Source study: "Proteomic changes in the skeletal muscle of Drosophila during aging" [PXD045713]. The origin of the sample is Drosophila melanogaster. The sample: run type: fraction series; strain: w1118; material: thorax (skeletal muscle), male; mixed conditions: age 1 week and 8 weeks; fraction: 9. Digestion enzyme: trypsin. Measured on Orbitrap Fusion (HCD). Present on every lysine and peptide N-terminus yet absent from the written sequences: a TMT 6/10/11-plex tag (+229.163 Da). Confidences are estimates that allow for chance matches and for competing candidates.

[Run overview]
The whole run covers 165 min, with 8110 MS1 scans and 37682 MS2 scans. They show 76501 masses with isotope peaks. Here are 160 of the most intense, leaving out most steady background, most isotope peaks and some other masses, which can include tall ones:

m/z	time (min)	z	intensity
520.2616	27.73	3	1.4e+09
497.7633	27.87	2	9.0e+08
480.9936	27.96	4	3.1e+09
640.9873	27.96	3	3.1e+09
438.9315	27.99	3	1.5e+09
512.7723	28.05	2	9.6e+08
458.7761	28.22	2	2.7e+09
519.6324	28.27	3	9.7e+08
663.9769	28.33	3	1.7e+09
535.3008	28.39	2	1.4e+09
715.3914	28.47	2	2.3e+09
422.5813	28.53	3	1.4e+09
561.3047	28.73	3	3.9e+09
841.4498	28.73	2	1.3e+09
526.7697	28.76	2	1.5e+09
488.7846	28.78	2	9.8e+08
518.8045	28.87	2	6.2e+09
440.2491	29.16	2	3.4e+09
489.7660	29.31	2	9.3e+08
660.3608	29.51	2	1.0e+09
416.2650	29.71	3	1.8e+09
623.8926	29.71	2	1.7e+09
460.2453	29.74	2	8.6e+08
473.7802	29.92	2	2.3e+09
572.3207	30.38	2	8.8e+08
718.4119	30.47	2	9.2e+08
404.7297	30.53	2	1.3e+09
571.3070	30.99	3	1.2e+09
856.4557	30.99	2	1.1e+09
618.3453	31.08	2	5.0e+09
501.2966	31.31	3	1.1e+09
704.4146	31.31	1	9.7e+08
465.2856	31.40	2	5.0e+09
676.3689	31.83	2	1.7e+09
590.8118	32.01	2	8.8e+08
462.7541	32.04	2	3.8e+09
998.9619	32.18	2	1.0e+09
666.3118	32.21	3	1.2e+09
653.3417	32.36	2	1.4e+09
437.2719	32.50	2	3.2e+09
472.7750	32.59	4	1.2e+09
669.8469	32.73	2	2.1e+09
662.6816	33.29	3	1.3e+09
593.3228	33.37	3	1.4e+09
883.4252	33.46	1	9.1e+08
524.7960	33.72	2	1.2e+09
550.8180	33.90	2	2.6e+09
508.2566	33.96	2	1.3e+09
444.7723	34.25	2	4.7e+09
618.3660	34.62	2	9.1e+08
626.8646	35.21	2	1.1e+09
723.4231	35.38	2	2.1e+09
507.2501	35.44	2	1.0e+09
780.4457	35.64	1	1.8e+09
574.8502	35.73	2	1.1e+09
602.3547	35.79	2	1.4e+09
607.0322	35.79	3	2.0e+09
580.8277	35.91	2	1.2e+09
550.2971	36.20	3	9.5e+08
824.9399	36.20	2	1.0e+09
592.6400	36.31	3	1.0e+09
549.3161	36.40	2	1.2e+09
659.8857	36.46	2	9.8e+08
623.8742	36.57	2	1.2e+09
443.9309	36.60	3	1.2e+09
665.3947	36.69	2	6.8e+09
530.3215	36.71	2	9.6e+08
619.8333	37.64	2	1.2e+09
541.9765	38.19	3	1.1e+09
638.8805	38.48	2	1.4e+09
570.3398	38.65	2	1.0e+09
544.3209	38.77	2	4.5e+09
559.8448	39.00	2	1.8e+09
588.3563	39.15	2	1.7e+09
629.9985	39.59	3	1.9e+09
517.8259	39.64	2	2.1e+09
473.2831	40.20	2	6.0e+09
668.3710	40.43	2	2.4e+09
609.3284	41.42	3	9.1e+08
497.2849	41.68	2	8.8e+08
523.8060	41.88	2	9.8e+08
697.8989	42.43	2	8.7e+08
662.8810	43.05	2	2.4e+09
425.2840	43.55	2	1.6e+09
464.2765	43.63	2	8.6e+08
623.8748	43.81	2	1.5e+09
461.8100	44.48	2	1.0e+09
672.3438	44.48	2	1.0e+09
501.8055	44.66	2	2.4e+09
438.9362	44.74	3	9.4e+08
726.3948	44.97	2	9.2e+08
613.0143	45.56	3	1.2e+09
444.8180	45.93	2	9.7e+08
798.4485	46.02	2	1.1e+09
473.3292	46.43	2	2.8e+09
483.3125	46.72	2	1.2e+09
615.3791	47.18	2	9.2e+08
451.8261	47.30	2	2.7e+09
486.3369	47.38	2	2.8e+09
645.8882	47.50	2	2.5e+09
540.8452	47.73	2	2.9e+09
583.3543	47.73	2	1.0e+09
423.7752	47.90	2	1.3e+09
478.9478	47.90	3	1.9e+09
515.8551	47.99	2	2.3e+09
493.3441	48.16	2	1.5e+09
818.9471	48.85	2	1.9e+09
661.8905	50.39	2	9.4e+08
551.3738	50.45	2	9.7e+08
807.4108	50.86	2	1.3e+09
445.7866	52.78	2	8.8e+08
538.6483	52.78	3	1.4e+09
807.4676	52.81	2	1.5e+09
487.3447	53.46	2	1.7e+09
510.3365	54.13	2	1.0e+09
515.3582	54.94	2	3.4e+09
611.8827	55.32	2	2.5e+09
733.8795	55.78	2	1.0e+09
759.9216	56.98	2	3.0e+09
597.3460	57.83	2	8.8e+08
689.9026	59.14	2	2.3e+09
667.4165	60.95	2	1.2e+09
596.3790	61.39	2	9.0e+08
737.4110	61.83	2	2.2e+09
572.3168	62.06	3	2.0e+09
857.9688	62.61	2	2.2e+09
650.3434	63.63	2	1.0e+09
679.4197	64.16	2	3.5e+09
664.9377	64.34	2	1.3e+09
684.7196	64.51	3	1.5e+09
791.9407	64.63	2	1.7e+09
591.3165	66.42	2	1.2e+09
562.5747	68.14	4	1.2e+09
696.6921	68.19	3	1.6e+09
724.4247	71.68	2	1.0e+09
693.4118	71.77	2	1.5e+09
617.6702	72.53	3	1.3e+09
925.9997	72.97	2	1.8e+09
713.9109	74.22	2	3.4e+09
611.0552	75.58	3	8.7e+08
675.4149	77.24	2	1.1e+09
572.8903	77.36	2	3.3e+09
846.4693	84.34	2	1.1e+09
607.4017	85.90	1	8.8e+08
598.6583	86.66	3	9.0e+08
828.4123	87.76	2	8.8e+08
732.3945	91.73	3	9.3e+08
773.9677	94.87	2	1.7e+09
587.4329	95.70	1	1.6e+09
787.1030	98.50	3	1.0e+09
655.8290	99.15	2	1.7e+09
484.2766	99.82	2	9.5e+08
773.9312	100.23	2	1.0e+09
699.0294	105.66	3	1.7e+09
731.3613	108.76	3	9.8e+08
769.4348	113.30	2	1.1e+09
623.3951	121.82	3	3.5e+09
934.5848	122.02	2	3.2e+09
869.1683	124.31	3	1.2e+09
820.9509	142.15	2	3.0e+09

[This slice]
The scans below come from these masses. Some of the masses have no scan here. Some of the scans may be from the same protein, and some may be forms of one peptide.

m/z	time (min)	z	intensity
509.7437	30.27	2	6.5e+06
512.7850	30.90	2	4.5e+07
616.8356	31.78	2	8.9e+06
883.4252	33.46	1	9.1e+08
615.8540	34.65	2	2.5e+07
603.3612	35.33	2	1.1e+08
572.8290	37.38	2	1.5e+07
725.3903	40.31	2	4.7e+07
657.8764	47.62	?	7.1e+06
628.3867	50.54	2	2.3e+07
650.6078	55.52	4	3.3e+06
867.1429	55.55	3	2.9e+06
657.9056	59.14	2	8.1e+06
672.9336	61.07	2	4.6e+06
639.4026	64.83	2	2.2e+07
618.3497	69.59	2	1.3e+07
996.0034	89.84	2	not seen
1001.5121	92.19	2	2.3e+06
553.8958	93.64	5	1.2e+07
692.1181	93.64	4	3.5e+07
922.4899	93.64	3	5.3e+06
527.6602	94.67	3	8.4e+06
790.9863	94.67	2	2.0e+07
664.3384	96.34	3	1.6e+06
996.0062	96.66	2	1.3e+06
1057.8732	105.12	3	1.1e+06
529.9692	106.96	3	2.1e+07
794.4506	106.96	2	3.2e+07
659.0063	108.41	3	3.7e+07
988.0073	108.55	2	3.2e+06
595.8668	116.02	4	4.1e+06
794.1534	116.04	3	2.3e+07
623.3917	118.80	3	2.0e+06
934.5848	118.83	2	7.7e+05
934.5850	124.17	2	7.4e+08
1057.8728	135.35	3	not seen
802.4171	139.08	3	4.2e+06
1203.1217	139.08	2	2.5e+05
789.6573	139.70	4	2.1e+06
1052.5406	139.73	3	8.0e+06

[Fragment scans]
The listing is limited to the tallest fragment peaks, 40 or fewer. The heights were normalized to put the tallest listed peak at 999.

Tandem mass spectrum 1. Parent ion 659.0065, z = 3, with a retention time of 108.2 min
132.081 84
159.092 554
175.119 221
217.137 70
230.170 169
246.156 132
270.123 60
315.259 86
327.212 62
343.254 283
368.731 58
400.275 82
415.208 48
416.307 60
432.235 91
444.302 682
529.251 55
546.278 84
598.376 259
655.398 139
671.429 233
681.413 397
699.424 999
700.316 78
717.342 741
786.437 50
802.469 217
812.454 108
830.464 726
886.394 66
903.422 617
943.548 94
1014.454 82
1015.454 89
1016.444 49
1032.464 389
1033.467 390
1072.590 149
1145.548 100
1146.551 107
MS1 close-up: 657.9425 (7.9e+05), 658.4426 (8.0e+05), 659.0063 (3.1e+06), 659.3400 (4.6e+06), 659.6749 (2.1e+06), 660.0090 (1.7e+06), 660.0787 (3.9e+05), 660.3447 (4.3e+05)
Possible sequences:
  LTPGTMIEWGNNWAR	99%
From: Protein NipSnap (Nipsnap, Q9VXK0)
Peaks accounted for:
159.092 immonium W
175.119 y1
230.170 whole tag
246.156 y2
315.259 a1
343.254 b1
415.208 y3-NH3
416.307 a2
432.235 y3
444.302 b2
529.251 y4-NH3
546.278 y4
598.376 b4
671.429 a5
681.413 b5-H2O
699.424 b5
700.316 y6-NH3
717.342 y6
802.469 a6
812.454 b6-H2O
830.464 b6
886.394 y7-NH3
903.422 y7
943.548 b7
1014.454 y8-H2O
1015.454 y8-H2O M+1
1032.464 y8
1033.467 y8 M+1
1072.590 b8
1145.548 y9
1146.551 y9 M+1

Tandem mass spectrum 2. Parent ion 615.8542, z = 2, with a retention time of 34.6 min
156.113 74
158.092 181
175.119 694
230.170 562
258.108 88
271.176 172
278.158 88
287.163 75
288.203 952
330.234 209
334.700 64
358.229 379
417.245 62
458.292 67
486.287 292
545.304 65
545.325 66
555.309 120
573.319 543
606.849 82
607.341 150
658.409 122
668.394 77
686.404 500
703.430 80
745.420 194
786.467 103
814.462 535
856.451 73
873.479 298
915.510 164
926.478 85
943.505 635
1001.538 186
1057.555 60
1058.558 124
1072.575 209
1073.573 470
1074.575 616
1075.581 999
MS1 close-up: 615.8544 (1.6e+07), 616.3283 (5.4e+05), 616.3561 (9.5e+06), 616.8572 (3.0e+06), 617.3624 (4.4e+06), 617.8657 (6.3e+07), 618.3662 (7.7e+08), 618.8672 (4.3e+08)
Possible sequences:
  QTNLEQLR	50%
  QTNLQELR	20%
Two adjacent residues could be the other way round.
From: AT08590p (Ccdc6, Q8IHE7), if the peptide is right
Peaks accounted for (first sequence):
158.092 y1-NH3
175.119 y1
230.170 whole tag
258.108 internal-EQ
271.176 y2-NH3
288.203 y2
330.234 a1
358.229 b1
545.304 y4
545.325 a3
555.309 b3-H2O
573.319 b3
606.849 precursor-H2O++
607.341 precursor-NH3++
658.409 a4
668.394 b4-H2O
686.404 b4
856.451 y7-NH3
873.479 y7
915.510 a6
926.478 b6-NH3
943.505 b6

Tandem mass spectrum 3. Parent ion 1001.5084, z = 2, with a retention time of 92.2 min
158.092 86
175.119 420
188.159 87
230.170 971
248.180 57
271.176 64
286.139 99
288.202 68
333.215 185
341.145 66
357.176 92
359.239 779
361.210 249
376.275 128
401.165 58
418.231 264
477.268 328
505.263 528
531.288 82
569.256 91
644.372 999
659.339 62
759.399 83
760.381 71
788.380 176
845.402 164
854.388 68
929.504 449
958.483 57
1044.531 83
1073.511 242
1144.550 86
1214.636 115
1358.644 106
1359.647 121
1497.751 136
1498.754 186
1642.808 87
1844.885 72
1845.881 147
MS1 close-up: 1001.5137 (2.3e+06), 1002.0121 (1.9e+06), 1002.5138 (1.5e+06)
Possible sequences:
  MGSPGEGIDAVDLGDALR	99%
From: Myosin light chain alkali (Mlc1, P06742)
Peaks accounted for:
158.092 y1-NH3
175.119 y1
230.170 whole tag
271.176 y2-NH3
286.139 internal-GID
288.202 y2
333.215 a1
341.145 internal-PGEG
357.176 internal-GEGI
359.239 y3
361.210 b1
401.165 internal-DAVD
418.231 b2
477.268 a3
505.263 b3
531.288 y5
569.256 internal-PGEGID
644.372 y6
659.339 b5
759.399 y7
760.381 a6
788.380 b6
845.402 b7
929.504 y9
958.483 b8
1044.531 y10
1073.511 b9
1144.550 b10
1214.636 y12
1358.644 b12
1359.647 b12 M+1
1497.751 y15
1498.754 y15 M+1

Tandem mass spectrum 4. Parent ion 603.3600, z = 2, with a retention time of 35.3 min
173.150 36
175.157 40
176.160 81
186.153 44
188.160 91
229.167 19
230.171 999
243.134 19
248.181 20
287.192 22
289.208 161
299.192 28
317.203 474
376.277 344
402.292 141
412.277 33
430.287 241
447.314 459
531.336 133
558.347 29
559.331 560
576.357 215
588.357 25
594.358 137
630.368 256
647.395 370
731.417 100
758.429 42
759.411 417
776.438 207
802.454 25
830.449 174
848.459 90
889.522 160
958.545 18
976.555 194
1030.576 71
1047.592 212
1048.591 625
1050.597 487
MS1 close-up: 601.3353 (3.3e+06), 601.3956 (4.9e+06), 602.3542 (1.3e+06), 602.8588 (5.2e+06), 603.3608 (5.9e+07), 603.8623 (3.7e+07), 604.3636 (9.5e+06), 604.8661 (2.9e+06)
Possible sequences:
  SIEAEAK	75%
Peaks accounted for:
230.171 whole tag
243.134 internal-IE
289.208 a1
317.203 b1
376.277 y1
402.292 a2
412.277 b2-H2O
430.287 b2
447.314 y2
531.336 a3
558.347 y3-H2O
559.331 b3
576.357 y3
594.358 precursor-H2O++
630.368 b4
647.395 y4
731.417 a5
758.429 y5-H2O
759.411 b5
776.438 y5
802.454 a6
830.449 b6
889.522 y6

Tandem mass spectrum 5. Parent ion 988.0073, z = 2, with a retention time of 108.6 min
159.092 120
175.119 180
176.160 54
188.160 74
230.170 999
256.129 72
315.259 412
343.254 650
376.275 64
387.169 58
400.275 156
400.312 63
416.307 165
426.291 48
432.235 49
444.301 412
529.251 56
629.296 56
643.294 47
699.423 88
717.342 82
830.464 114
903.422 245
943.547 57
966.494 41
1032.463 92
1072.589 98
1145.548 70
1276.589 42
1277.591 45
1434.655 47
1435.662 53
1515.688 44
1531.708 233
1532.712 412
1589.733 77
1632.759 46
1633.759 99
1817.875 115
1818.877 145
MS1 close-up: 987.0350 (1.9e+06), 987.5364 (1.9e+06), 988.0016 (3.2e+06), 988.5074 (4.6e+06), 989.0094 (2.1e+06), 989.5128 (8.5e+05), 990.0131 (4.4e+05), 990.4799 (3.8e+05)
The same neutral mass as scan 1, at another charge and at about the same time. Shared peaks include scan 1's b7, b8, y1, y3, y6, y7, y8 and y9.
Possible sequences:
  LTPGTMIEWGNNWAR	99%
From: Protein NipSnap (Nipsnap, Q9VXK0)
Peaks accounted for:
159.092 immonium W
175.119 y1
230.170 whole tag
256.129 internal-TPG
315.259 a1
343.254 b1
387.169 internal-PGTM
416.307 a2
426.291 b2-H2O
432.235 y3
444.301 b2
529.251 y4-NH3
629.296 internal-PGTMIE
643.294 y5-NH3
699.423 b5
717.342 y6
830.464 b6
903.422 y7
943.547 b7
1032.463 y8
1072.589 b8
1145.548 y9
1276.589 y10
1277.591 y10 M+1
1434.655 y12
1435.662 y12 M+1
1531.708 y13
1532.712 y13 M+1
1632.759 y14

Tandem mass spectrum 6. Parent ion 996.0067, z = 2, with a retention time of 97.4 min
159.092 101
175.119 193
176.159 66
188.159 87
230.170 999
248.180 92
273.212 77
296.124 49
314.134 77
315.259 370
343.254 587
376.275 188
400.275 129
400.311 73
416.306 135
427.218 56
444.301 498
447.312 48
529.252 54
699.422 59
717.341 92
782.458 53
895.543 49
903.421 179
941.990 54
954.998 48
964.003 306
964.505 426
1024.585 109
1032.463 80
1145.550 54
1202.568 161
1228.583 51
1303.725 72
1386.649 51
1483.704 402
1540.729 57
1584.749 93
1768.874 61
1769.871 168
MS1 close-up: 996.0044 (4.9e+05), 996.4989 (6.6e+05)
Relative to scan 5, the neutral mass is about 16.00 Da heavier. Shared peaks include that scan's b1, b2, b5, y1, y6, y7, y8 and y9.
Possible sequences:
  LTPGTM(ox)IEWGNNWAR	99%
From: Protein NipSnap (Nipsnap, Q9VXK0)
Peaks accounted for:
159.092 immonium W
175.119 y1
230.170 whole tag
315.259 a1
343.254 b1
416.306 a2
444.301 b2
529.252 y4-NH3
699.422 b5
717.341 y6
782.458 b6-CH4SO
895.543 b7-CH4SO
903.421 y7
964.003 precursor-CH4SO++
964.505 precursor-CH4SO++ M+1
1024.585 b8-CH4SO
1032.463 y8
1145.550 y9
1228.583 y10-CH4SO
1386.649 y12-CH4SO
1483.704 y13-CH4SO
1584.749 y14-CH4SO

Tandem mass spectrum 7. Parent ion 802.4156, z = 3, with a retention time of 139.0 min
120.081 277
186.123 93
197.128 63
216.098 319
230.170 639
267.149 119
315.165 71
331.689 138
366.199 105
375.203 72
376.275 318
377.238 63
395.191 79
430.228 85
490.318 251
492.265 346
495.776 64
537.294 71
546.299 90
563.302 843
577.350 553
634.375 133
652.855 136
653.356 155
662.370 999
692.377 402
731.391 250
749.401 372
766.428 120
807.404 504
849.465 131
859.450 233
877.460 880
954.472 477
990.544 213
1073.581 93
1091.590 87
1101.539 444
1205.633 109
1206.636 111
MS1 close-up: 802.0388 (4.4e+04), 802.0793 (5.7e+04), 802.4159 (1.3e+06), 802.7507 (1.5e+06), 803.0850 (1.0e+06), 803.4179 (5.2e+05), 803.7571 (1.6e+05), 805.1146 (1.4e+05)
Possible sequences:
  FDAVSQLTNVFFDDSNK	99%
From: Regulator of MON1-CCZ1 complex (Bulli, Q9VRX1)
Peaks accounted for:
120.081 immonium F
216.098 internal-SQ
230.170 whole tag
315.165 internal-VSQ
376.275 y1
377.238 b1
430.228 internal-SQLT
490.318 y2
492.265 b2
563.302 b3
577.350 y3
634.375 a4
662.370 b4
692.377 y4
731.391 b5-H2O
749.401 b5
807.404 y5
849.465 a6
859.450 b6-H2O
877.460 b6
954.472 y6
990.544 b7
1073.581 b8-H2O
1091.590 b8
1101.539 y7
1205.633 b9
1206.636 b9 M+1

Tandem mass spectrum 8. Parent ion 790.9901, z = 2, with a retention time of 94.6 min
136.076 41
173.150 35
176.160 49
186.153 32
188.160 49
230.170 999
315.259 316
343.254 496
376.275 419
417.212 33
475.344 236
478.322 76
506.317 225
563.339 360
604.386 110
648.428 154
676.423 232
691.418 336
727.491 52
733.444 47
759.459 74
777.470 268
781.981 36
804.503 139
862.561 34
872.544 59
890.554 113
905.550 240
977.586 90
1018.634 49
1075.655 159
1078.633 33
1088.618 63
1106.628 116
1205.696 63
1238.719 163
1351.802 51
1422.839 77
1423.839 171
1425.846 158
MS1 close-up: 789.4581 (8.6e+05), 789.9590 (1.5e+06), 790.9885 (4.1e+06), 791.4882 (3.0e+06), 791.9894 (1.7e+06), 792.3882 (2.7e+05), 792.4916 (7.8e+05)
Possible sequences:
  LYGITISEVK	99%
From: Hydroxylysine kinase (Hykk, Q8SY12)
Peaks accounted for:
136.076 immonium Y
230.170 whole tag
315.259 a1
343.254 b1
376.275 y1
475.344 y2
478.322 a2
506.317 b2
563.339 b3
604.386 y3
648.428 a4
676.423 b4
691.418 y4
759.459 b5-H2O
777.470 b5
781.981 precursor-H2O++
804.503 y5
862.561 a6
872.544 b6-H2O
890.554 b6
905.550 y6
977.586 b7
1018.634 y7
1075.655 y8
1078.633 a8
1088.618 b8-H2O
1106.628 b8
1205.696 b9
1238.719 y9

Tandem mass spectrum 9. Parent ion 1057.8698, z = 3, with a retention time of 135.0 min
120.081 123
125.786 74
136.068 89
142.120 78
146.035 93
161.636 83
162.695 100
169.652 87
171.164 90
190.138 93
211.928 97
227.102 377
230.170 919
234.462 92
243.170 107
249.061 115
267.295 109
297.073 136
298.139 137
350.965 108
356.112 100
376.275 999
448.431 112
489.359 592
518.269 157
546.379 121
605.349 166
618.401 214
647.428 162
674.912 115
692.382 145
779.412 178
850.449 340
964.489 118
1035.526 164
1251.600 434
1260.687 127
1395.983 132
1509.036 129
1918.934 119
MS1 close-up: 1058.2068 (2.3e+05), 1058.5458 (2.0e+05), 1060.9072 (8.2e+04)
Possible sequences:
  EFVSSANATDISPEAVTDTM(ox)LEELK	90%
From: Calbindin-32 (Cbp53E, P41044)
Peaks accounted for:
120.081 immonium F
227.102 internal-PE
230.170 whole tag
298.139 internal-PEA
376.275 y1
489.359 y2
605.349 b3
618.401 y3
692.382 b4
779.412 b5
850.449 b6
964.489 b7
1035.526 b8
1251.600 b10
1260.687 y9-CH4SO

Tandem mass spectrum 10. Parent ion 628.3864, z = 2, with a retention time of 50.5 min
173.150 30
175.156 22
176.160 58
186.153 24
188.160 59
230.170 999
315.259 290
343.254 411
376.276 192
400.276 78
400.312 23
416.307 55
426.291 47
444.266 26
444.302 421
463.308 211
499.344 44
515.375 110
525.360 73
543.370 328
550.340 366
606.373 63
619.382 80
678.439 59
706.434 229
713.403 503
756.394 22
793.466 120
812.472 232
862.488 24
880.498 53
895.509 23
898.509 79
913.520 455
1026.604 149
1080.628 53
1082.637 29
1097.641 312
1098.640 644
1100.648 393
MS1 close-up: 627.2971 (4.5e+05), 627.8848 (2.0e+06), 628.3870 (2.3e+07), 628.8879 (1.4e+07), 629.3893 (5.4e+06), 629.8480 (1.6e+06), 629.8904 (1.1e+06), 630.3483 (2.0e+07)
Possible sequences:
  LTVYSSK	99%
From: Grasp65 (Grasp65, Q9VW57)
Peaks accounted for:
230.170 whole tag
315.259 a1
343.254 b1
376.276 y1
416.307 a2
426.291 b2-H2O
444.302 b2
463.308 y2
515.375 a3
525.360 b3-H2O
543.370 b3
550.340 y3
619.382 precursor-H2O++
678.439 a4
706.434 b4
713.403 y4
793.466 b5
812.472 y5
862.488 b6-H2O
880.498 b6
895.509 y6-H2O
913.520 y6

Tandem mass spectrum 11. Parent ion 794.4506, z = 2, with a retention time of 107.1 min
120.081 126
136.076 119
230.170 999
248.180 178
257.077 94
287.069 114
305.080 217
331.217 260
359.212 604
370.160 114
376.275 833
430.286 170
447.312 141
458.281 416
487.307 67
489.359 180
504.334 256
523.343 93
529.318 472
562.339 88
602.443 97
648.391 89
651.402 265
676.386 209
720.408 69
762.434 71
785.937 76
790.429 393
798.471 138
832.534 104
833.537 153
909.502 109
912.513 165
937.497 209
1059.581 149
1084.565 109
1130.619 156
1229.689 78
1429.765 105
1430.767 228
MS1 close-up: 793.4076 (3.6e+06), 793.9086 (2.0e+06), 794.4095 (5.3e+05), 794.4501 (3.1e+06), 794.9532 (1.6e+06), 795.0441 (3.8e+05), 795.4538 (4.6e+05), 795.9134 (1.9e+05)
Possible sequences:
  EVAFNFFQK	99%
From: Isovaleryl-CoA dehydrogenase, mitochondrial (Ivd, Q9VSL9)
Peaks accounted for:
120.081 immonium F
230.170 whole tag
331.217 a1
359.212 b1
376.275 y1
430.286 a2
458.281 b2
487.307 y2-NH3
504.334 y2
529.318 b3
648.391 a4
651.402 y3
676.386 b4
762.434 a5
785.937 precursor-NH3++
790.429 b5
798.471 y4
909.502 a6
912.513 y5
937.497 b6
1059.581 y6
1084.565 b7
1130.619 y7
1229.689 y8

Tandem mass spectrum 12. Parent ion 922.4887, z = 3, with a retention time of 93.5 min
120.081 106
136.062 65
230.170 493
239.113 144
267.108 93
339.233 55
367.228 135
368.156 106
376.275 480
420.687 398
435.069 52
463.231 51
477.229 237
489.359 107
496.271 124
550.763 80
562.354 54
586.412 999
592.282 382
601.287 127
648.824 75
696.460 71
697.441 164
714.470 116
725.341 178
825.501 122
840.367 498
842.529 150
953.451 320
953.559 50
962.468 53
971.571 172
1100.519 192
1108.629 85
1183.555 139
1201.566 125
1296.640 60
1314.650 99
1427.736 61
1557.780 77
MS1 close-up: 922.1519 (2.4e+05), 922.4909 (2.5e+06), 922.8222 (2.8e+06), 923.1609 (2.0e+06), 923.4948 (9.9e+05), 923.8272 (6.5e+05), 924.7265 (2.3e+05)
Possible sequences:
  HENDDLFTLIETHEQQPLK	99%
From: Grasp65 (Grasp65, Q9VW57)
Peaks accounted for:
120.081 immonium F
230.170 whole tag
239.113 internal-TH
267.108 internal-HE
339.233 a1
367.228 b1
368.156 internal-ETH
376.275 y1
420.687 b5++
477.229 b6++
489.359 y2
496.271 b2
550.763 b7++
586.412 y3
592.282 b8-H2O++
601.287 b8++
648.824 b9-H2O++
696.460 y4-H2O
697.441 y4-NH3
714.470 y4
725.341 b4
825.501 y5-NH3
840.367 b5
842.529 y5
953.451 b6
953.559 y6-H2O
962.468 b14++
971.571 y6
1100.519 b7
1108.629 y7
1183.555 b8-H2O
1201.566 b8
1296.640 b9-H2O
1314.650 b9
1427.736 b10

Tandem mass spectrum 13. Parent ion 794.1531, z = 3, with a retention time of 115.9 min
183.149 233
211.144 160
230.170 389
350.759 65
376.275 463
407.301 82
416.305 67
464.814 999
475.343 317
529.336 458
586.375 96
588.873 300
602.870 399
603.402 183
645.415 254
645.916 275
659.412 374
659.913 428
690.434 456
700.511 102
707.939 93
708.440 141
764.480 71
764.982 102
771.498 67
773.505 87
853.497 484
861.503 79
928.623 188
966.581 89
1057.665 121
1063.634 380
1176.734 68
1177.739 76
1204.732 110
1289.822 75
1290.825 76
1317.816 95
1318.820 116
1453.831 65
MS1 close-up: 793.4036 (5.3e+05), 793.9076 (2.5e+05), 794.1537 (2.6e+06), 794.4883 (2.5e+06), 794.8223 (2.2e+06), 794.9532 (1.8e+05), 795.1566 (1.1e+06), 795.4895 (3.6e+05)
Possible sequences:
  IKLDEFLPIYSQVK	99%
From: Myosin light chain alkali (Mlc1, P06742)
Peaks accounted for:
183.149 internal-LP-CO
211.144 internal-LP
230.170 whole tag
350.759 b2++
376.275 y1
407.301 b3++
464.814 b4++
475.343 y2
529.336 b5++
586.375 y3-NH3
602.870 b6++
603.402 y3
659.412 b7++
659.913 b7++ M+1
690.434 y4
700.511 b2
707.939 b8++
708.440 b8++ M+1
764.480 b9++
764.982 b9++ M+1
853.497 y5
928.623 b4
966.581 y6
1057.665 b5
1063.634 y7
1176.734 a6
1177.739 a6 M+1
1204.732 b6
1289.822 a7
1290.825 a7 M+1
1317.816 b7
1318.820 b7 M+1

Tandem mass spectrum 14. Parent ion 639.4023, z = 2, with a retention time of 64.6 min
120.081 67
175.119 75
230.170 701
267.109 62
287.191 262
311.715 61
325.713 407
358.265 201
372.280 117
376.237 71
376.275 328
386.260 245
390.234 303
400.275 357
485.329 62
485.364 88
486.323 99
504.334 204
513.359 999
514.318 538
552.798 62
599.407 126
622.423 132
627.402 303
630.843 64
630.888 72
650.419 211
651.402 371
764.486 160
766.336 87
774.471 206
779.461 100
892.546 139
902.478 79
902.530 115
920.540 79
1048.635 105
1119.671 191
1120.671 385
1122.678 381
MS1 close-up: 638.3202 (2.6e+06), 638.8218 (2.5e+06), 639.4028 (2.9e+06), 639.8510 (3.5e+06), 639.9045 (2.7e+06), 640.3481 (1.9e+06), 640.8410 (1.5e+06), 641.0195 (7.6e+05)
Possible sequences:
  GVQIFQK	99%
From: N-acyl-aliphatic-L-amino acid amidohydrolase (Dmel\CG6465, Q9I7K3)
Peaks accounted for:
120.081 immonium F
230.170 whole tag
287.191 b1
358.265 a2
376.275 y1
386.260 b2
486.323 a3
504.334 y2
514.318 b3
599.407 a4
627.402 b4
630.888 precursor-NH3++
651.402 y3
764.486 y4
774.471 b5
892.546 y5
902.530 b6

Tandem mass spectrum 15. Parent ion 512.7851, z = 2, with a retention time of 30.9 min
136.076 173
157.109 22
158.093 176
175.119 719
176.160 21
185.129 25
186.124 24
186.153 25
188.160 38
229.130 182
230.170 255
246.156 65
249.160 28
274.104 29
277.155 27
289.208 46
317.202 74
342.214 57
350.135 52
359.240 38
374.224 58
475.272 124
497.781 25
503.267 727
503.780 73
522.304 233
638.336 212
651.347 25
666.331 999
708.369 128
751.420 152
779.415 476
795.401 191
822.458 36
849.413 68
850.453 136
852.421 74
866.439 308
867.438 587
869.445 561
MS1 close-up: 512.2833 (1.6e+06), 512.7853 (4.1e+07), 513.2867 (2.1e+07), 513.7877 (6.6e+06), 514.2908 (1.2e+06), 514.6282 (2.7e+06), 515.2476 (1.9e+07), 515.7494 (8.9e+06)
Possible sequences:
  SGEYLAR	99%
From: Hydroxylysine kinase (Hykk, Q8SY12)
Peaks accounted for:
136.076 immonium Y
157.109 y1-H2O
158.093 y1-NH3
175.119 y1
185.129 internal-LA
229.130 y2-NH3
230.170 whole tag
246.156 y2
249.160 internal-YL-CO
277.155 internal-YL
289.208 a1
317.202 b1
342.214 y3-NH3
350.135 internal-GEY
359.240 y3
374.224 b2
475.272 a3
503.267 b3
503.780 precursor-H2O++
522.304 y4
638.336 a4
651.347 y5
666.331 b4
708.369 y6
751.420 a5
779.415 b5
822.458 a6
850.453 b6

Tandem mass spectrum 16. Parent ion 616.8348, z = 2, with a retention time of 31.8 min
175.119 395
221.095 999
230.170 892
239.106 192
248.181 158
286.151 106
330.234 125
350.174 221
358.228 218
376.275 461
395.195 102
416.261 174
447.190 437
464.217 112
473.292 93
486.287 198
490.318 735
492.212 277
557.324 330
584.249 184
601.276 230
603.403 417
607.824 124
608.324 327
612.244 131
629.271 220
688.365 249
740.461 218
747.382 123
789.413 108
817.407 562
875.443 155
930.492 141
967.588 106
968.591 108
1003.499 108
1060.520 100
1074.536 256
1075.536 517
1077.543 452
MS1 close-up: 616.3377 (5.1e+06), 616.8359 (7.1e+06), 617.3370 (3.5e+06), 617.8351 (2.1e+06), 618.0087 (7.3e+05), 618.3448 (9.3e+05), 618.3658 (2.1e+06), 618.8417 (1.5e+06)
Possible sequences:
  QQAMELQR	99%
From: Vacuolar protein sorting-associated protein 18 homolog (dor, Q24314)
Peaks accounted for:
175.119 y1
230.170 whole tag
286.151 y2-NH3
330.234 a1
358.228 b1
416.261 y3
486.287 b2
557.324 b3
607.824 precursor-H2O++
608.324 precursor-NH3++
688.365 b4
747.382 y6
789.413 a5
817.407 b5
875.443 y7
930.492 b6

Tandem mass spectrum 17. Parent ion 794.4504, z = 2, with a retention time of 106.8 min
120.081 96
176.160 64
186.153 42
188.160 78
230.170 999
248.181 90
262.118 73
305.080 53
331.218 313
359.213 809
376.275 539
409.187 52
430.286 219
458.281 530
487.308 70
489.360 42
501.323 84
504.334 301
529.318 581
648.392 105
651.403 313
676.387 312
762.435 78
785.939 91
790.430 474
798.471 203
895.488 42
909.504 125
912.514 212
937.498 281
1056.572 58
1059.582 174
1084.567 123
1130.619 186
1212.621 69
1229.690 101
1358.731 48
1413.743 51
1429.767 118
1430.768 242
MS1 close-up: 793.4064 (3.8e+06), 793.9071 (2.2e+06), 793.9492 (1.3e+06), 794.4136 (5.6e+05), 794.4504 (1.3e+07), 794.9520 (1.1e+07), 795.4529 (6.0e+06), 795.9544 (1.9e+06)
The same precursor as scan 11 and at about the same time. Recurring here: scan 11's y1, y2, y3, y4, y5, y6, y7 and y8.
Possible sequences:
  EVAFNFFQK	99%
From: Isovaleryl-CoA dehydrogenase, mitochondrial (Ivd, Q9VSL9)
Peaks accounted for:
120.081 immonium F
230.170 whole tag
262.118 internal-FN
331.218 a1
359.213 b1
376.275 y1
409.187 internal-FNF
430.286 a2
458.281 b2
487.308 y2-NH3
501.323 a3
504.334 y2
529.318 b3
648.392 a4
651.403 y3
676.387 b4
762.435 a5
785.939 precursor-NH3++
790.430 b5
798.471 y4
895.488 y5-NH3
909.504 a6
912.514 y5
937.498 b6
1056.572 a7
1059.582 y6
1084.567 b7
1130.619 y7
1212.621 b8
1229.690 y8

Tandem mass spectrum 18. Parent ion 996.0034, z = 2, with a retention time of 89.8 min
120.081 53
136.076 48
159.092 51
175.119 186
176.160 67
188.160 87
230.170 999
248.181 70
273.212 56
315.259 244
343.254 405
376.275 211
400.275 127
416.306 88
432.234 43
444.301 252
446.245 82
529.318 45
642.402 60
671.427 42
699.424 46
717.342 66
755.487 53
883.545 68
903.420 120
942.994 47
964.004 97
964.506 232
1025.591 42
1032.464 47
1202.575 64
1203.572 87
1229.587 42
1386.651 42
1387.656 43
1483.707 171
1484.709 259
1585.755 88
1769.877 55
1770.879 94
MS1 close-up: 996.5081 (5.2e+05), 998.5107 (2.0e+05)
The same precursor as scan 6, but 8 min earlier. The peaks in common include scan 6's b1, b2, b5, y1, y6, y7 and y8.
Possible sequences:
  LTPGTM(ox)IEWGNNWAR	99%
From: Protein NipSnap (Nipsnap, Q9VXK0)
Peaks accounted for:
159.092 immonium W
175.119 y1
230.170 whole tag
315.259 a1
343.254 b1
416.306 a2
432.234 y3
444.301 b2
671.427 a5
699.424 b5
717.342 y6
903.420 y7
964.004 precursor-CH4SO++
1032.464 y8
1386.651 y12-CH4SO
1387.656 y12-CH4SO M+1
1483.707 y13-CH4SO
1484.709 y13-CH4SO M+1

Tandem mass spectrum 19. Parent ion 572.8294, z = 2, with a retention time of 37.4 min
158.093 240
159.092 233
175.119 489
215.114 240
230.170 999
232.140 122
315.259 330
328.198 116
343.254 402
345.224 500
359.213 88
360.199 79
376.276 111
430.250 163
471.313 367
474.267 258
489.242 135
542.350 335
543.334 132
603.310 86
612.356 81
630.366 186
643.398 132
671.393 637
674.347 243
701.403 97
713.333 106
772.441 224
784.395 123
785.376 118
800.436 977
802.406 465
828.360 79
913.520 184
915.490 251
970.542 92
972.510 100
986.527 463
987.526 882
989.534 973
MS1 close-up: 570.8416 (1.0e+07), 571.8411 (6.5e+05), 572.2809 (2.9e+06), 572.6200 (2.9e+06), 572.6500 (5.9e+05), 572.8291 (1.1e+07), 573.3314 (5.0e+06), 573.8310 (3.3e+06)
Possible sequences:
  IQAEELGR	99%
From: Inositol hexakisphosphate and diphosphoinositol-pentakisphosphate kinase (l(1)G0196, Q9VR59)
Peaks accounted for:
158.093 y1-NH3
175.119 y1
215.114 y2-NH3
230.170 whole tag
232.140 y2
315.259 a1
328.198 y3-NH3
343.254 b1
345.224 y3
471.313 b2
474.267 y4
542.350 b3
603.310 y5
643.398 a4
671.393 b4
674.347 y6
772.441 a5
784.395 y7-H2O
785.376 y7-NH3
800.436 b5
802.406 y7
913.520 b6
970.542 b7
Probably mixed in: EALSAWDSHEQGR, 3+, precursor 572.28. Ions: y3 360.199, b2 430.250, y4 489.242, b3 543.334, b4 630.366, b5 701.403, y6 713.333, y7 828.360

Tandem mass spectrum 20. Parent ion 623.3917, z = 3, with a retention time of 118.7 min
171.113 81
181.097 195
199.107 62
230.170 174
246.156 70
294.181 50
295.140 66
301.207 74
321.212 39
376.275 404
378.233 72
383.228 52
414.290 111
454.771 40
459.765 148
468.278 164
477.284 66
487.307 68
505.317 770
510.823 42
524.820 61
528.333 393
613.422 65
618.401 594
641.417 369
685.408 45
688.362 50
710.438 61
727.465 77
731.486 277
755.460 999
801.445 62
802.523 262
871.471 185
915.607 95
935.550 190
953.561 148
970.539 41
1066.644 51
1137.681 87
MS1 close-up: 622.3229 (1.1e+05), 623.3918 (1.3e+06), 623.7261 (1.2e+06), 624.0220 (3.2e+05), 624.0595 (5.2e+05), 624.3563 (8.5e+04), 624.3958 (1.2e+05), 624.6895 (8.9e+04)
Possible sequences:
  ALNLNPTLALIEK	99%
From: Myosin light chain alkali (Mlc1, P06742)
Peaks accounted for:
171.113 internal-PT-CO
181.097 internal-PT-H2O
199.107 internal-PT
230.170 whole tag
301.207 b1
376.275 y1
383.228 internal-PTLA
414.290 b2
487.307 y2-H2O
505.317 y2
528.333 b3
613.422 a4
618.401 y3
641.417 b4
727.465 a5
731.486 y4
755.460 b5
802.523 y5
915.607 y6
935.550 b7-H2O
953.561 b7
1066.644 b8
1137.681 b9

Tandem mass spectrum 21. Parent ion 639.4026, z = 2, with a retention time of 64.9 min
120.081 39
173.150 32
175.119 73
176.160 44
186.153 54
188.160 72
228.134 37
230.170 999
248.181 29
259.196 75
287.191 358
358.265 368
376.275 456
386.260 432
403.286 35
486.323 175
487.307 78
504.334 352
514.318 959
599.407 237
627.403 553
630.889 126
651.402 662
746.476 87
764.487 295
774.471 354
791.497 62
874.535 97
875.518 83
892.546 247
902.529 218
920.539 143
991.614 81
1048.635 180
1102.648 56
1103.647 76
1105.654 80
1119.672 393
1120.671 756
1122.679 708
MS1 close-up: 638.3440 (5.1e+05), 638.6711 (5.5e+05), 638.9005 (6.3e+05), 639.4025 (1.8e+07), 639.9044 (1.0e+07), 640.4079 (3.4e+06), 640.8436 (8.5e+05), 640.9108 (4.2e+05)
The same precursor as scan 14 and at about the same time. Recurring here: that scan's b4, b5, b6, y1, y2, y3, y4 and y5.
Possible sequences:
  GVQIFQK	99%
From: N-acyl-aliphatic-L-amino acid amidohydrolase (Dmel\CG6465, Q9I7K3)
Peaks accounted for:
120.081 immonium F
228.134 internal-VQ
230.170 whole tag
259.196 a1
287.191 b1
358.265 a2
376.275 y1
386.260 b2
486.323 a3
487.307 y2-NH3
504.334 y2
514.318 b3
599.407 a4
627.403 b4
630.889 precursor-NH3++
651.402 y3
746.476 y4-H2O
764.487 y4
774.471 b5
874.535 a6
875.518 y5-NH3
892.546 y5
902.529 b6
991.614 y6

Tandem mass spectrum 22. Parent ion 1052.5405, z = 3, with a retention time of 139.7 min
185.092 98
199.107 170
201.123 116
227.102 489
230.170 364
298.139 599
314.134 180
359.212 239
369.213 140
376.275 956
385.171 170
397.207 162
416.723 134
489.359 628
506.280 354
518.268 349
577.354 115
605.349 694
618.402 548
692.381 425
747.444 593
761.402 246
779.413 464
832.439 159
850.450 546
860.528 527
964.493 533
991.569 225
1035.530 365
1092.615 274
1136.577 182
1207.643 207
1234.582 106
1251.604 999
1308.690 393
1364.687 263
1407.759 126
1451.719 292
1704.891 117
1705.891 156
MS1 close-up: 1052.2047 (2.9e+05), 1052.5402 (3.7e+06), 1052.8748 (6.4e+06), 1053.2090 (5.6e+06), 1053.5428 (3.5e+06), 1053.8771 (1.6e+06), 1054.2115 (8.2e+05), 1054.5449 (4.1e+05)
Compared with scan 9, the neutral mass is about 15.99 Da lighter. The peaks in common include that scan's b5, b6, b7, b8, b10, y1, y2 and y3.
Possible sequences:
  EFVSSANATDISPEAVTDTMLEELK	99%
From: Calbindin-32 (Cbp53E, P41044)
Peaks accounted for:
185.092 internal-SP
199.107 internal-PE-CO
201.123 internal-IS
227.102 internal-PE
230.170 whole tag
298.139 internal-PEA
314.134 internal-SPE
359.212 b1
376.275 y1
385.171 internal-SPEA
397.207 internal-PEAV
489.359 y2
506.280 b2
577.354 a3
605.349 b3
618.402 y3
692.381 b4
747.444 y4
761.402 b5-H2O
779.413 b5
832.439 b6-H2O
850.450 b6
860.528 y5
964.493 b7
991.569 y6
1035.530 b8
1092.615 y7
1136.577 b9
1207.643 y8
1234.582 b10-NH3
1251.604 b10
1308.690 y9
1364.687 b11
1407.759 y10
1451.719 b12
1704.891 y13
1705.891 y13 M+1

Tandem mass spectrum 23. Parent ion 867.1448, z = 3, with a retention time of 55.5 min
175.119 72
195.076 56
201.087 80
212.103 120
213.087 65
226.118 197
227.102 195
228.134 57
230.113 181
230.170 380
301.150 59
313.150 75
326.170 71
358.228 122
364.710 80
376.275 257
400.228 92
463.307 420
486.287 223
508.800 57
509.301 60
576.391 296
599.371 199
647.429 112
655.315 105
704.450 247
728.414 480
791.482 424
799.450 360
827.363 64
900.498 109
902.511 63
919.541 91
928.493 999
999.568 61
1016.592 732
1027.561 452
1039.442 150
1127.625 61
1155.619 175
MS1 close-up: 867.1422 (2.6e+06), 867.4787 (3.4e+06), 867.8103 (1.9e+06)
Possible sequences:
  QQLEAEVQTQAQPQSGALSK	99%
From: Vacuolar protein sorting-associated protein 18 homolog (dor, Q24314)
Peaks accounted for:
201.087 internal-EA
212.103 internal-QT-H2O
226.118 internal-QP
228.134 internal-VQ
230.113 internal-QT
230.170 whole tag
301.150 internal-TQA
313.150 internal-PQS
358.228 b1
376.275 y1
463.307 y2
486.287 b2
508.800 y8++
509.301 y8++ M+1
576.391 y3
599.371 b3
647.429 y4
704.450 y5
728.414 b4
791.482 y6
799.450 b5
900.498 a6
902.511 y7-NH3
919.541 y7
928.493 b6
999.568 y8-NH3
1016.592 y8
1027.561 b7
1127.625 y9-NH3
1155.619 b8

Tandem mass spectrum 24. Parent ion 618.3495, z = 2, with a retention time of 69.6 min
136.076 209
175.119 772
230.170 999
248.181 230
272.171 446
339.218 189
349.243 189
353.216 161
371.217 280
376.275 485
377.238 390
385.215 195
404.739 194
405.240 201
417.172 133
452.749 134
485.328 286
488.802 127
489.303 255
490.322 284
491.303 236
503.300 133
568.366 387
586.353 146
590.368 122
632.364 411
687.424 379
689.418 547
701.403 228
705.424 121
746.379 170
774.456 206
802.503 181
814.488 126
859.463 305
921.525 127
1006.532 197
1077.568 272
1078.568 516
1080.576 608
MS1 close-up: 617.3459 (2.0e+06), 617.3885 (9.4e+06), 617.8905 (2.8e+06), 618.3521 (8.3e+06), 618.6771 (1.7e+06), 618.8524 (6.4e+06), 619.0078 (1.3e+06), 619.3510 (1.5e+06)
Possible sequences:
  FLQAISGDR	99%
From: RE12402p (Dmel\CG11737, Q9VHQ5)
Peaks accounted for:
175.119 y1
230.170 whole tag
349.243 a1
377.238 b1
417.172 y4-NH3
490.322 b2
689.418 b4
746.379 y7
802.503 b5
859.463 y8

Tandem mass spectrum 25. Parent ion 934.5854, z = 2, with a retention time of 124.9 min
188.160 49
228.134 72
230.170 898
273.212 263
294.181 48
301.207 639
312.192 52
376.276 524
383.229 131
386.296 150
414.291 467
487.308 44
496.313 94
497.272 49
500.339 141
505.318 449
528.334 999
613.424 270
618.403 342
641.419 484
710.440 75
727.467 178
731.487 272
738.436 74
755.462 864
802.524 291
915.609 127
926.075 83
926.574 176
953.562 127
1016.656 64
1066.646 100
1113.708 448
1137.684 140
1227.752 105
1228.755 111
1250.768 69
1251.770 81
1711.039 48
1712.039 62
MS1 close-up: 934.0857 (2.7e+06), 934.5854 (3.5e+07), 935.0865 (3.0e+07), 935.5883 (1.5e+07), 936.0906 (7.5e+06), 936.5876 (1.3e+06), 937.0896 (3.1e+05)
Same neutral mass as scan 20, in a different charge state, but 6 min later. Shared peaks include that scan's b8, b9, y1, y2, y3, y4, y5 and y6.
Possible sequences:
  ALNLNPTLALIEK	99%
From: Myosin light chain alkali (Mlc1, P06742)
Peaks accounted for:
228.134 internal-LN
230.170 whole tag
273.212 a1
294.181 internal-PTL-H2O
301.207 b1
312.192 internal-PTL
376.276 y1
383.229 internal-PTLA
386.296 a2
414.291 b2
487.308 y2-H2O
496.313 internal-PTLAL
500.339 a3
505.318 y2
528.334 b3
613.424 a4
618.403 y3
641.419 b4
727.467 a5
731.487 y4
738.436 b5-NH3
755.462 b5
802.524 y5
915.609 y6
926.075 precursor-NH3++
926.574 precursor-NH3++ M+1
953.562 b7
1016.656 y7
1066.646 b8
1113.708 y8
1137.684 b9
1227.752 y9
1228.755 y9 M+1
1250.768 b10
1251.770 b10 M+1

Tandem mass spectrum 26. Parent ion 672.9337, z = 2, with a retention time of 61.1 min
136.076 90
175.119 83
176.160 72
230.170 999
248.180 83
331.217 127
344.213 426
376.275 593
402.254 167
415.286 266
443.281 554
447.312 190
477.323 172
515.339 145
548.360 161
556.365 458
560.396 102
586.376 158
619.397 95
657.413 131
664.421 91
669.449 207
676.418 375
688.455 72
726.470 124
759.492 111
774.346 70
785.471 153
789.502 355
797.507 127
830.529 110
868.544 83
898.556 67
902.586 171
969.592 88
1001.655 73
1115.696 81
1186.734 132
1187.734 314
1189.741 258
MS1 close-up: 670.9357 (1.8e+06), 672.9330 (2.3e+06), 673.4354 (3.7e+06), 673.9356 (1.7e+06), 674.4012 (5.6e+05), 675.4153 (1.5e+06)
Possible sequences:
  TALAAQLAK	99%
From: Vesicle-fusing ATPase 1 (comt, P46461)
Peaks accounted for:
230.170 whole tag
331.217 b1
376.275 y1
402.254 b2
447.312 y2
515.339 b3
560.396 y3
586.376 b4
657.413 b5
664.421 precursor-NH3++
688.455 y4
759.492 y5
785.471 b6
830.529 y6
898.556 b7
969.592 b8

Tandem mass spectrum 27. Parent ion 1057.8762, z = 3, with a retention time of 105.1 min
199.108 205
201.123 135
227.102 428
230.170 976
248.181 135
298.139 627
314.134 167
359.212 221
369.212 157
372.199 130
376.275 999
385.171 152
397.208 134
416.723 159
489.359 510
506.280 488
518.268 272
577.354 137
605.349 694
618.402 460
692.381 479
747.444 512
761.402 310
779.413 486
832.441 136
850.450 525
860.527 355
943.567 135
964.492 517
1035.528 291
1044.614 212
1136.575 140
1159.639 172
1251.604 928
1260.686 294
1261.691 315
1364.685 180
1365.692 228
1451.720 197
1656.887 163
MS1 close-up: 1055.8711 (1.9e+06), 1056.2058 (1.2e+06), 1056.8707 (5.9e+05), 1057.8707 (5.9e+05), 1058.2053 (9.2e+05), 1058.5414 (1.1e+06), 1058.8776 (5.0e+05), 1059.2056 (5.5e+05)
The same precursor as scan 9, but 30 min earlier. The peaks in common include that scan's b5, b6, b7, b8, b10, y1, y2 and y3.
Possible sequences:
  EFVSSANATDISPEAVTDTM(ox)LEELK	99%
From: Calbindin-32 (Cbp53E, P41044)
Peaks accounted for:
199.108 internal-PE-CO
201.123 internal-IS
227.102 internal-PE
230.170 whole tag
298.139 internal-PEA
314.134 internal-SPE
359.212 b1
376.275 y1
385.171 internal-SPEA
397.208 internal-PEAV
489.359 y2
506.280 b2
577.354 a3
605.349 b3
618.402 y3
692.381 b4
747.444 y4
761.402 b5-H2O
779.413 b5
832.441 b6-H2O
850.450 b6
860.527 y5
943.567 y6-CH4SO
964.492 b7
1035.528 b8
1044.614 y7-CH4SO
1136.575 b9
1159.639 y8-CH4SO
1251.604 b10
1260.686 y9-CH4SO
1261.691 y9-CH4SO M+1
1364.685 b11
1365.692 b11 M+1
1451.720 b12
1656.887 y13-CH4SO

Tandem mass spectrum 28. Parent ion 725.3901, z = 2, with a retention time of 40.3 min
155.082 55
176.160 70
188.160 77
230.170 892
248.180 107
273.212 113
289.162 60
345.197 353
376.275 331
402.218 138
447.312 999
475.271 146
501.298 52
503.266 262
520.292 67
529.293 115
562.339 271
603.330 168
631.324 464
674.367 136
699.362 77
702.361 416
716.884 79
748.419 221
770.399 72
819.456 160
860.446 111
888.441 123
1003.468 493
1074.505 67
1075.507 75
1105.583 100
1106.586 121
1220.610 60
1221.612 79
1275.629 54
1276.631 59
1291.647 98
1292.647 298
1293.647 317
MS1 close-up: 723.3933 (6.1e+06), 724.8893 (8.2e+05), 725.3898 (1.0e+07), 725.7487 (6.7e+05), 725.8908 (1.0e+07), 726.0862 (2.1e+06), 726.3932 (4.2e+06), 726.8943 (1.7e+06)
Possible sequences:
  DGTQAWDAK	99%
From: LDLR chaperone boca (boca, Q8T9B6)
Peaks accounted for:
230.170 whole tag
345.197 b1
376.275 y1
402.218 b2
447.312 y2
475.271 a3
503.266 b3
562.339 y3
603.330 a4
631.324 b4
674.367 a5
702.361 b5
716.884 precursor-NH3++
748.419 y4
819.456 y5
860.446 a6
888.441 b6
1003.468 b7
1074.505 b8
1075.507 b8 M+1
1105.583 y8
1106.586 y8 M+1

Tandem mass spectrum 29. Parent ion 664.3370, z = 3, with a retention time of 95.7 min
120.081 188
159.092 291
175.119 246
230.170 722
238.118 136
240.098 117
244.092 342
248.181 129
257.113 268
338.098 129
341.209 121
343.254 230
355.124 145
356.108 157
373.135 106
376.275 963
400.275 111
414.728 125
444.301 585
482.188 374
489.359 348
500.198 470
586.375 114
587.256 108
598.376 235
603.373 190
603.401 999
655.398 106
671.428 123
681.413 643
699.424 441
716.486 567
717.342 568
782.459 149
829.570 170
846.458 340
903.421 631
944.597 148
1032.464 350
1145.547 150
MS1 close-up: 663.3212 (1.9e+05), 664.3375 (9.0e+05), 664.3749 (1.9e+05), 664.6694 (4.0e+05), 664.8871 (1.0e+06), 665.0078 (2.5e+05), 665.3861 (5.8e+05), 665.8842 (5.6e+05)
Same neutral mass as scan 18, at another charge, but 6 min later. Shared peaks include that scan's b1, b2, b5, y1, y6, y7 and y8.
Possible sequences:
  LTPGTM(ox)IEWGNNWAR	99%
From: Protein NipSnap (Nipsnap, Q9VXK0)
Peaks accounted for:
159.092 immonium W
175.119 y1
230.170 whole tag
343.254 b1
444.301 b2
598.376 b4
671.428 a5
681.413 b5-H2O
699.424 b5
717.342 y6
782.459 b6-CH4SO
846.458 b6
903.421 y7
1032.464 y8
1145.547 y9

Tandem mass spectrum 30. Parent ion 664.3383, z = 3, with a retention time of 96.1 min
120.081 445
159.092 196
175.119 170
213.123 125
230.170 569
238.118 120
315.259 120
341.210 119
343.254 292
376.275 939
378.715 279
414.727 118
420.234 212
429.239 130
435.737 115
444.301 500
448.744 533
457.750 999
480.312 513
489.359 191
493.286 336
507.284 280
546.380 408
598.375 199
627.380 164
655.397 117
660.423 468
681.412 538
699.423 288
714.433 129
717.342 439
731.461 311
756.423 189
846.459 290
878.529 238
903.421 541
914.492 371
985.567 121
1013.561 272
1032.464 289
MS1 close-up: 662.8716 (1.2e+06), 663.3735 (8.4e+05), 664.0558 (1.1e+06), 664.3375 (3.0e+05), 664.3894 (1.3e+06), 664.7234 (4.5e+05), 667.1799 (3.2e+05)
Same neutral mass as scan 18, in a different charge state, but 6 min later. The peaks in common include scan 18's b1, b2, b5, y1, y6, y7 and y8.
Possible sequences:
  LTPGTM(ox)IEWGNNWAR	99%
From: Protein NipSnap (Nipsnap, Q9VXK0)
Peaks accounted for:
159.092 immonium W
175.119 y1
230.170 whole tag
315.259 a1
343.254 b1
444.301 b2
598.375 b4
681.412 b5-H2O
699.423 b5
717.342 y6
846.459 b6
903.421 y7
1032.464 y8
Probably mixed in: LHFETGVVFANGIK, 3+, precursor 664.06. Ions: y1 376.275, b2 480.312, y2 489.359, y3 546.380, b3 627.380, y4 660.423, y5 731.461, b4 756.423, y6 878.529, b6 914.492, b7 1013.561

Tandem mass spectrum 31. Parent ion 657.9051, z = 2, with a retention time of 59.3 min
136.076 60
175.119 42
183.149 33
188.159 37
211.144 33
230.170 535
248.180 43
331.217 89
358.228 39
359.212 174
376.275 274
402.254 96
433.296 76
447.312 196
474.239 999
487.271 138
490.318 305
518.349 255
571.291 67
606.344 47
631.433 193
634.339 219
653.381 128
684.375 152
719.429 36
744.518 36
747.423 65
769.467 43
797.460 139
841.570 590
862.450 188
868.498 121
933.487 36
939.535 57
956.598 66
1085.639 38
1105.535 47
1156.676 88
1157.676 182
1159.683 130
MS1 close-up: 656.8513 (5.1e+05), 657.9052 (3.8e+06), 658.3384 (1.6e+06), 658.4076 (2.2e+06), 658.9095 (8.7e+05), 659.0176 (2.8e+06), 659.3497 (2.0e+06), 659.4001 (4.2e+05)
Possible sequences:
  EDPILAAK	99%
From: acid phosphatase (Acph-1, Q8I0P9)
Peaks accounted for:
183.149 internal-PI-CO
211.144 internal-PI
230.170 whole tag
331.217 a1
359.212 b1
376.275 y1
447.312 y2
474.239 b2
518.349 y3
571.291 b3
631.433 y4
684.375 b4
744.518 y5
769.467 a5
797.460 b5
841.570 y6
868.498 b6
939.535 b7
956.598 y7
Probably mixed in: AGEFIDAGDNTYGGK, 3+, precursor 658.34. Ions: b2 358.228, y2 433.296, b3 487.271, y3 490.318, b4 634.339, y4 653.381, b5 747.423, b6 862.450, b7 933.487, b9 1105.535

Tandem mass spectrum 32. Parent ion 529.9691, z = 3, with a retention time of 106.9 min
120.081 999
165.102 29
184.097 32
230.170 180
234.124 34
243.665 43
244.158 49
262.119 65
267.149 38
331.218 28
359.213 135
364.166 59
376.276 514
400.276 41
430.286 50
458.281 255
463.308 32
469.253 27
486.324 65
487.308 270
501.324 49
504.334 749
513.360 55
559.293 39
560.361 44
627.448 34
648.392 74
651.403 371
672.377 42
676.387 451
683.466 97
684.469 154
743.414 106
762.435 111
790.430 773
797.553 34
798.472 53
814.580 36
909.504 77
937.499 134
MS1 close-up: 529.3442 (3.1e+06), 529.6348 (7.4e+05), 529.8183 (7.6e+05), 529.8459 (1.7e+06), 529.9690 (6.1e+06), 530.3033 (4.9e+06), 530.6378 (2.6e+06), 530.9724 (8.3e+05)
The same neutral mass as scan 17, in a different charge state and at about the same time. Recurring here: that scan's b2, b4, b5, b6, y1, y2, y3 and y4.
Possible sequences:
  EVAFNFFQK	99%
From: Isovaleryl-CoA dehydrogenase, mitochondrial (Ivd, Q9VSL9)
Peaks accounted for:
120.081 immonium F
230.170 whole tag
234.124 internal-FN-CO
244.158 y2-NH3++
262.119 internal-FN
331.218 a1
359.213 b1
376.276 y1
430.286 a2
458.281 b2
486.324 y2-H2O
487.308 y2-NH3
501.324 a3
504.334 y2
648.392 a4
651.403 y3
676.387 b4
762.435 a5
790.430 b5
798.472 y4
909.504 a6
937.499 b6

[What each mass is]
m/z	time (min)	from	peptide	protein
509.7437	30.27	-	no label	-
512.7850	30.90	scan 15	SGEYLAR	Hykk
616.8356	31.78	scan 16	QQAMELQR	dor
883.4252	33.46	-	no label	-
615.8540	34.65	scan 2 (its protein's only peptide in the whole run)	QTNLEQLR (uncertain)	Ccdc6, if the peptide is right (rests on one peptide)
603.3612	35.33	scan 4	SIEAEAK (uncertain)	-
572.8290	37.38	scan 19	IQAEELGR	l(1)G0196
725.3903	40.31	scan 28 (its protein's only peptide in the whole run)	DGTQAWDAK	boca (rests on one peptide)
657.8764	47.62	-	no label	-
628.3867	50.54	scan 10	LTVYSSK	Grasp65
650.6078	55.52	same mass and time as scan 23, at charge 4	QQLEAEVQTQAQPQSGALSK	dor
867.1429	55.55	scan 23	QQLEAEVQTQAQPQSGALSK	dor
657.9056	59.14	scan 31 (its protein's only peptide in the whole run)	EDPILAAK	Acph-1 (rests on one peptide)
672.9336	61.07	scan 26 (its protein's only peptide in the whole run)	TALAAQLAK	comt (rests on one peptide)
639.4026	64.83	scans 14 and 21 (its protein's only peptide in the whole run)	GVQIFQK	N-acyl-aliphatic-L-amino acid amidohydrolase (Q9I7K3) (rests on one peptide)
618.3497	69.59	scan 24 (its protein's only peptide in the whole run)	FLQAISGDR	RE12402p (Q9VHQ5) (rests on one peptide)
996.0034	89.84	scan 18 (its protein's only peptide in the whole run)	LTPGTM(ox)IEWGNNWAR	Nipsnap (rests on one peptide)
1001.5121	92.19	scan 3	MGSPGEGIDAVDLGDALR	Mlc1
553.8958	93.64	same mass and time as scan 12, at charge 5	HENDDLFTLIETHEQQPLK	Grasp65
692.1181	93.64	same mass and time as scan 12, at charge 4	HENDDLFTLIETHEQQPLK	Grasp65
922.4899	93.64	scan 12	HENDDLFTLIETHEQQPLK	Grasp65
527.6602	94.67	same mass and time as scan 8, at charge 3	LYGITISEVK	Hykk
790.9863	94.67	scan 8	LYGITISEVK	Hykk
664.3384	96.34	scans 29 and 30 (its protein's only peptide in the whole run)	LTPGTM(ox)IEWGNNWAR	Nipsnap (rests on one peptide)
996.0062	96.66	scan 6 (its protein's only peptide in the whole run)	LTPGTM(ox)IEWGNNWAR	Nipsnap (rests on one peptide)
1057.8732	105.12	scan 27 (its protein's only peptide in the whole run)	EFVSSANATDISPEAVTDTM(ox)LEELK	Cbp53E (rests on one peptide)
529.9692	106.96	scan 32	EVAFNFFQK	Ivd
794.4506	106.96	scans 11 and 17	EVAFNFFQK	Ivd
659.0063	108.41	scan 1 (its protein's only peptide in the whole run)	LTPGTMIEWGNNWAR	Nipsnap (rests on one peptide)
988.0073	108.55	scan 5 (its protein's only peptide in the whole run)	LTPGTMIEWGNNWAR	Nipsnap (rests on one peptide)
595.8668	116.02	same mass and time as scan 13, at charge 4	IKLDEFLPIYSQVK	Mlc1
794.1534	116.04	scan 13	IKLDEFLPIYSQVK	Mlc1
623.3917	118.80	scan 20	ALNLNPTLALIEK	Mlc1
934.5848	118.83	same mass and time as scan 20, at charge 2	ALNLNPTLALIEK	Mlc1
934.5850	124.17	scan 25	ALNLNPTLALIEK	Mlc1
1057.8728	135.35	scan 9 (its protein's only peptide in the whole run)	EFVSSANATDISPEAVTDTM(ox)LEELK	Cbp53E (rests on one peptide)
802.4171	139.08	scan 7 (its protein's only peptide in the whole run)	FDAVSQLTNVFFDDSNK	Bulli (rests on one peptide)
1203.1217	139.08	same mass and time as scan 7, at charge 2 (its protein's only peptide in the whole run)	FDAVSQLTNVFFDDSNK	Bulli (rests on one peptide)
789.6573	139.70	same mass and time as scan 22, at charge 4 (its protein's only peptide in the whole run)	EFVSSANATDISPEAVTDTMLEELK	Cbp53E (rests on one peptide)
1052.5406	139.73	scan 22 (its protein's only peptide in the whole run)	EFVSSANATDISPEAVTDTMLEELK	Cbp53E (rests on one peptide)

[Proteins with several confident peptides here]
- Scans 3, 13, 20 and 25: 3 peptides of Myosin light chain alkali (Mlc1, P06742). These scans cover residues 19-49 and 61-74 of its 155 residues.
- Scans 8 and 15: 2 peptides of Hydroxylysine kinase (Hykk, Q8SY12). These scans cover residues 78-87 and 199-205 of its 417 residues.
- Scans 10 and 12: 2 peptides of Grasp65 (Grasp65, Q9VW57). These scans cover residues 69-75 and 144-162 of its 460 residues.
- Scans 16 and 23: 2 peptides of Vacuolar protein sorting-associated protein 18 homolog (dor, Q24314). These scans cover residues 932-959 of its 1002 residues.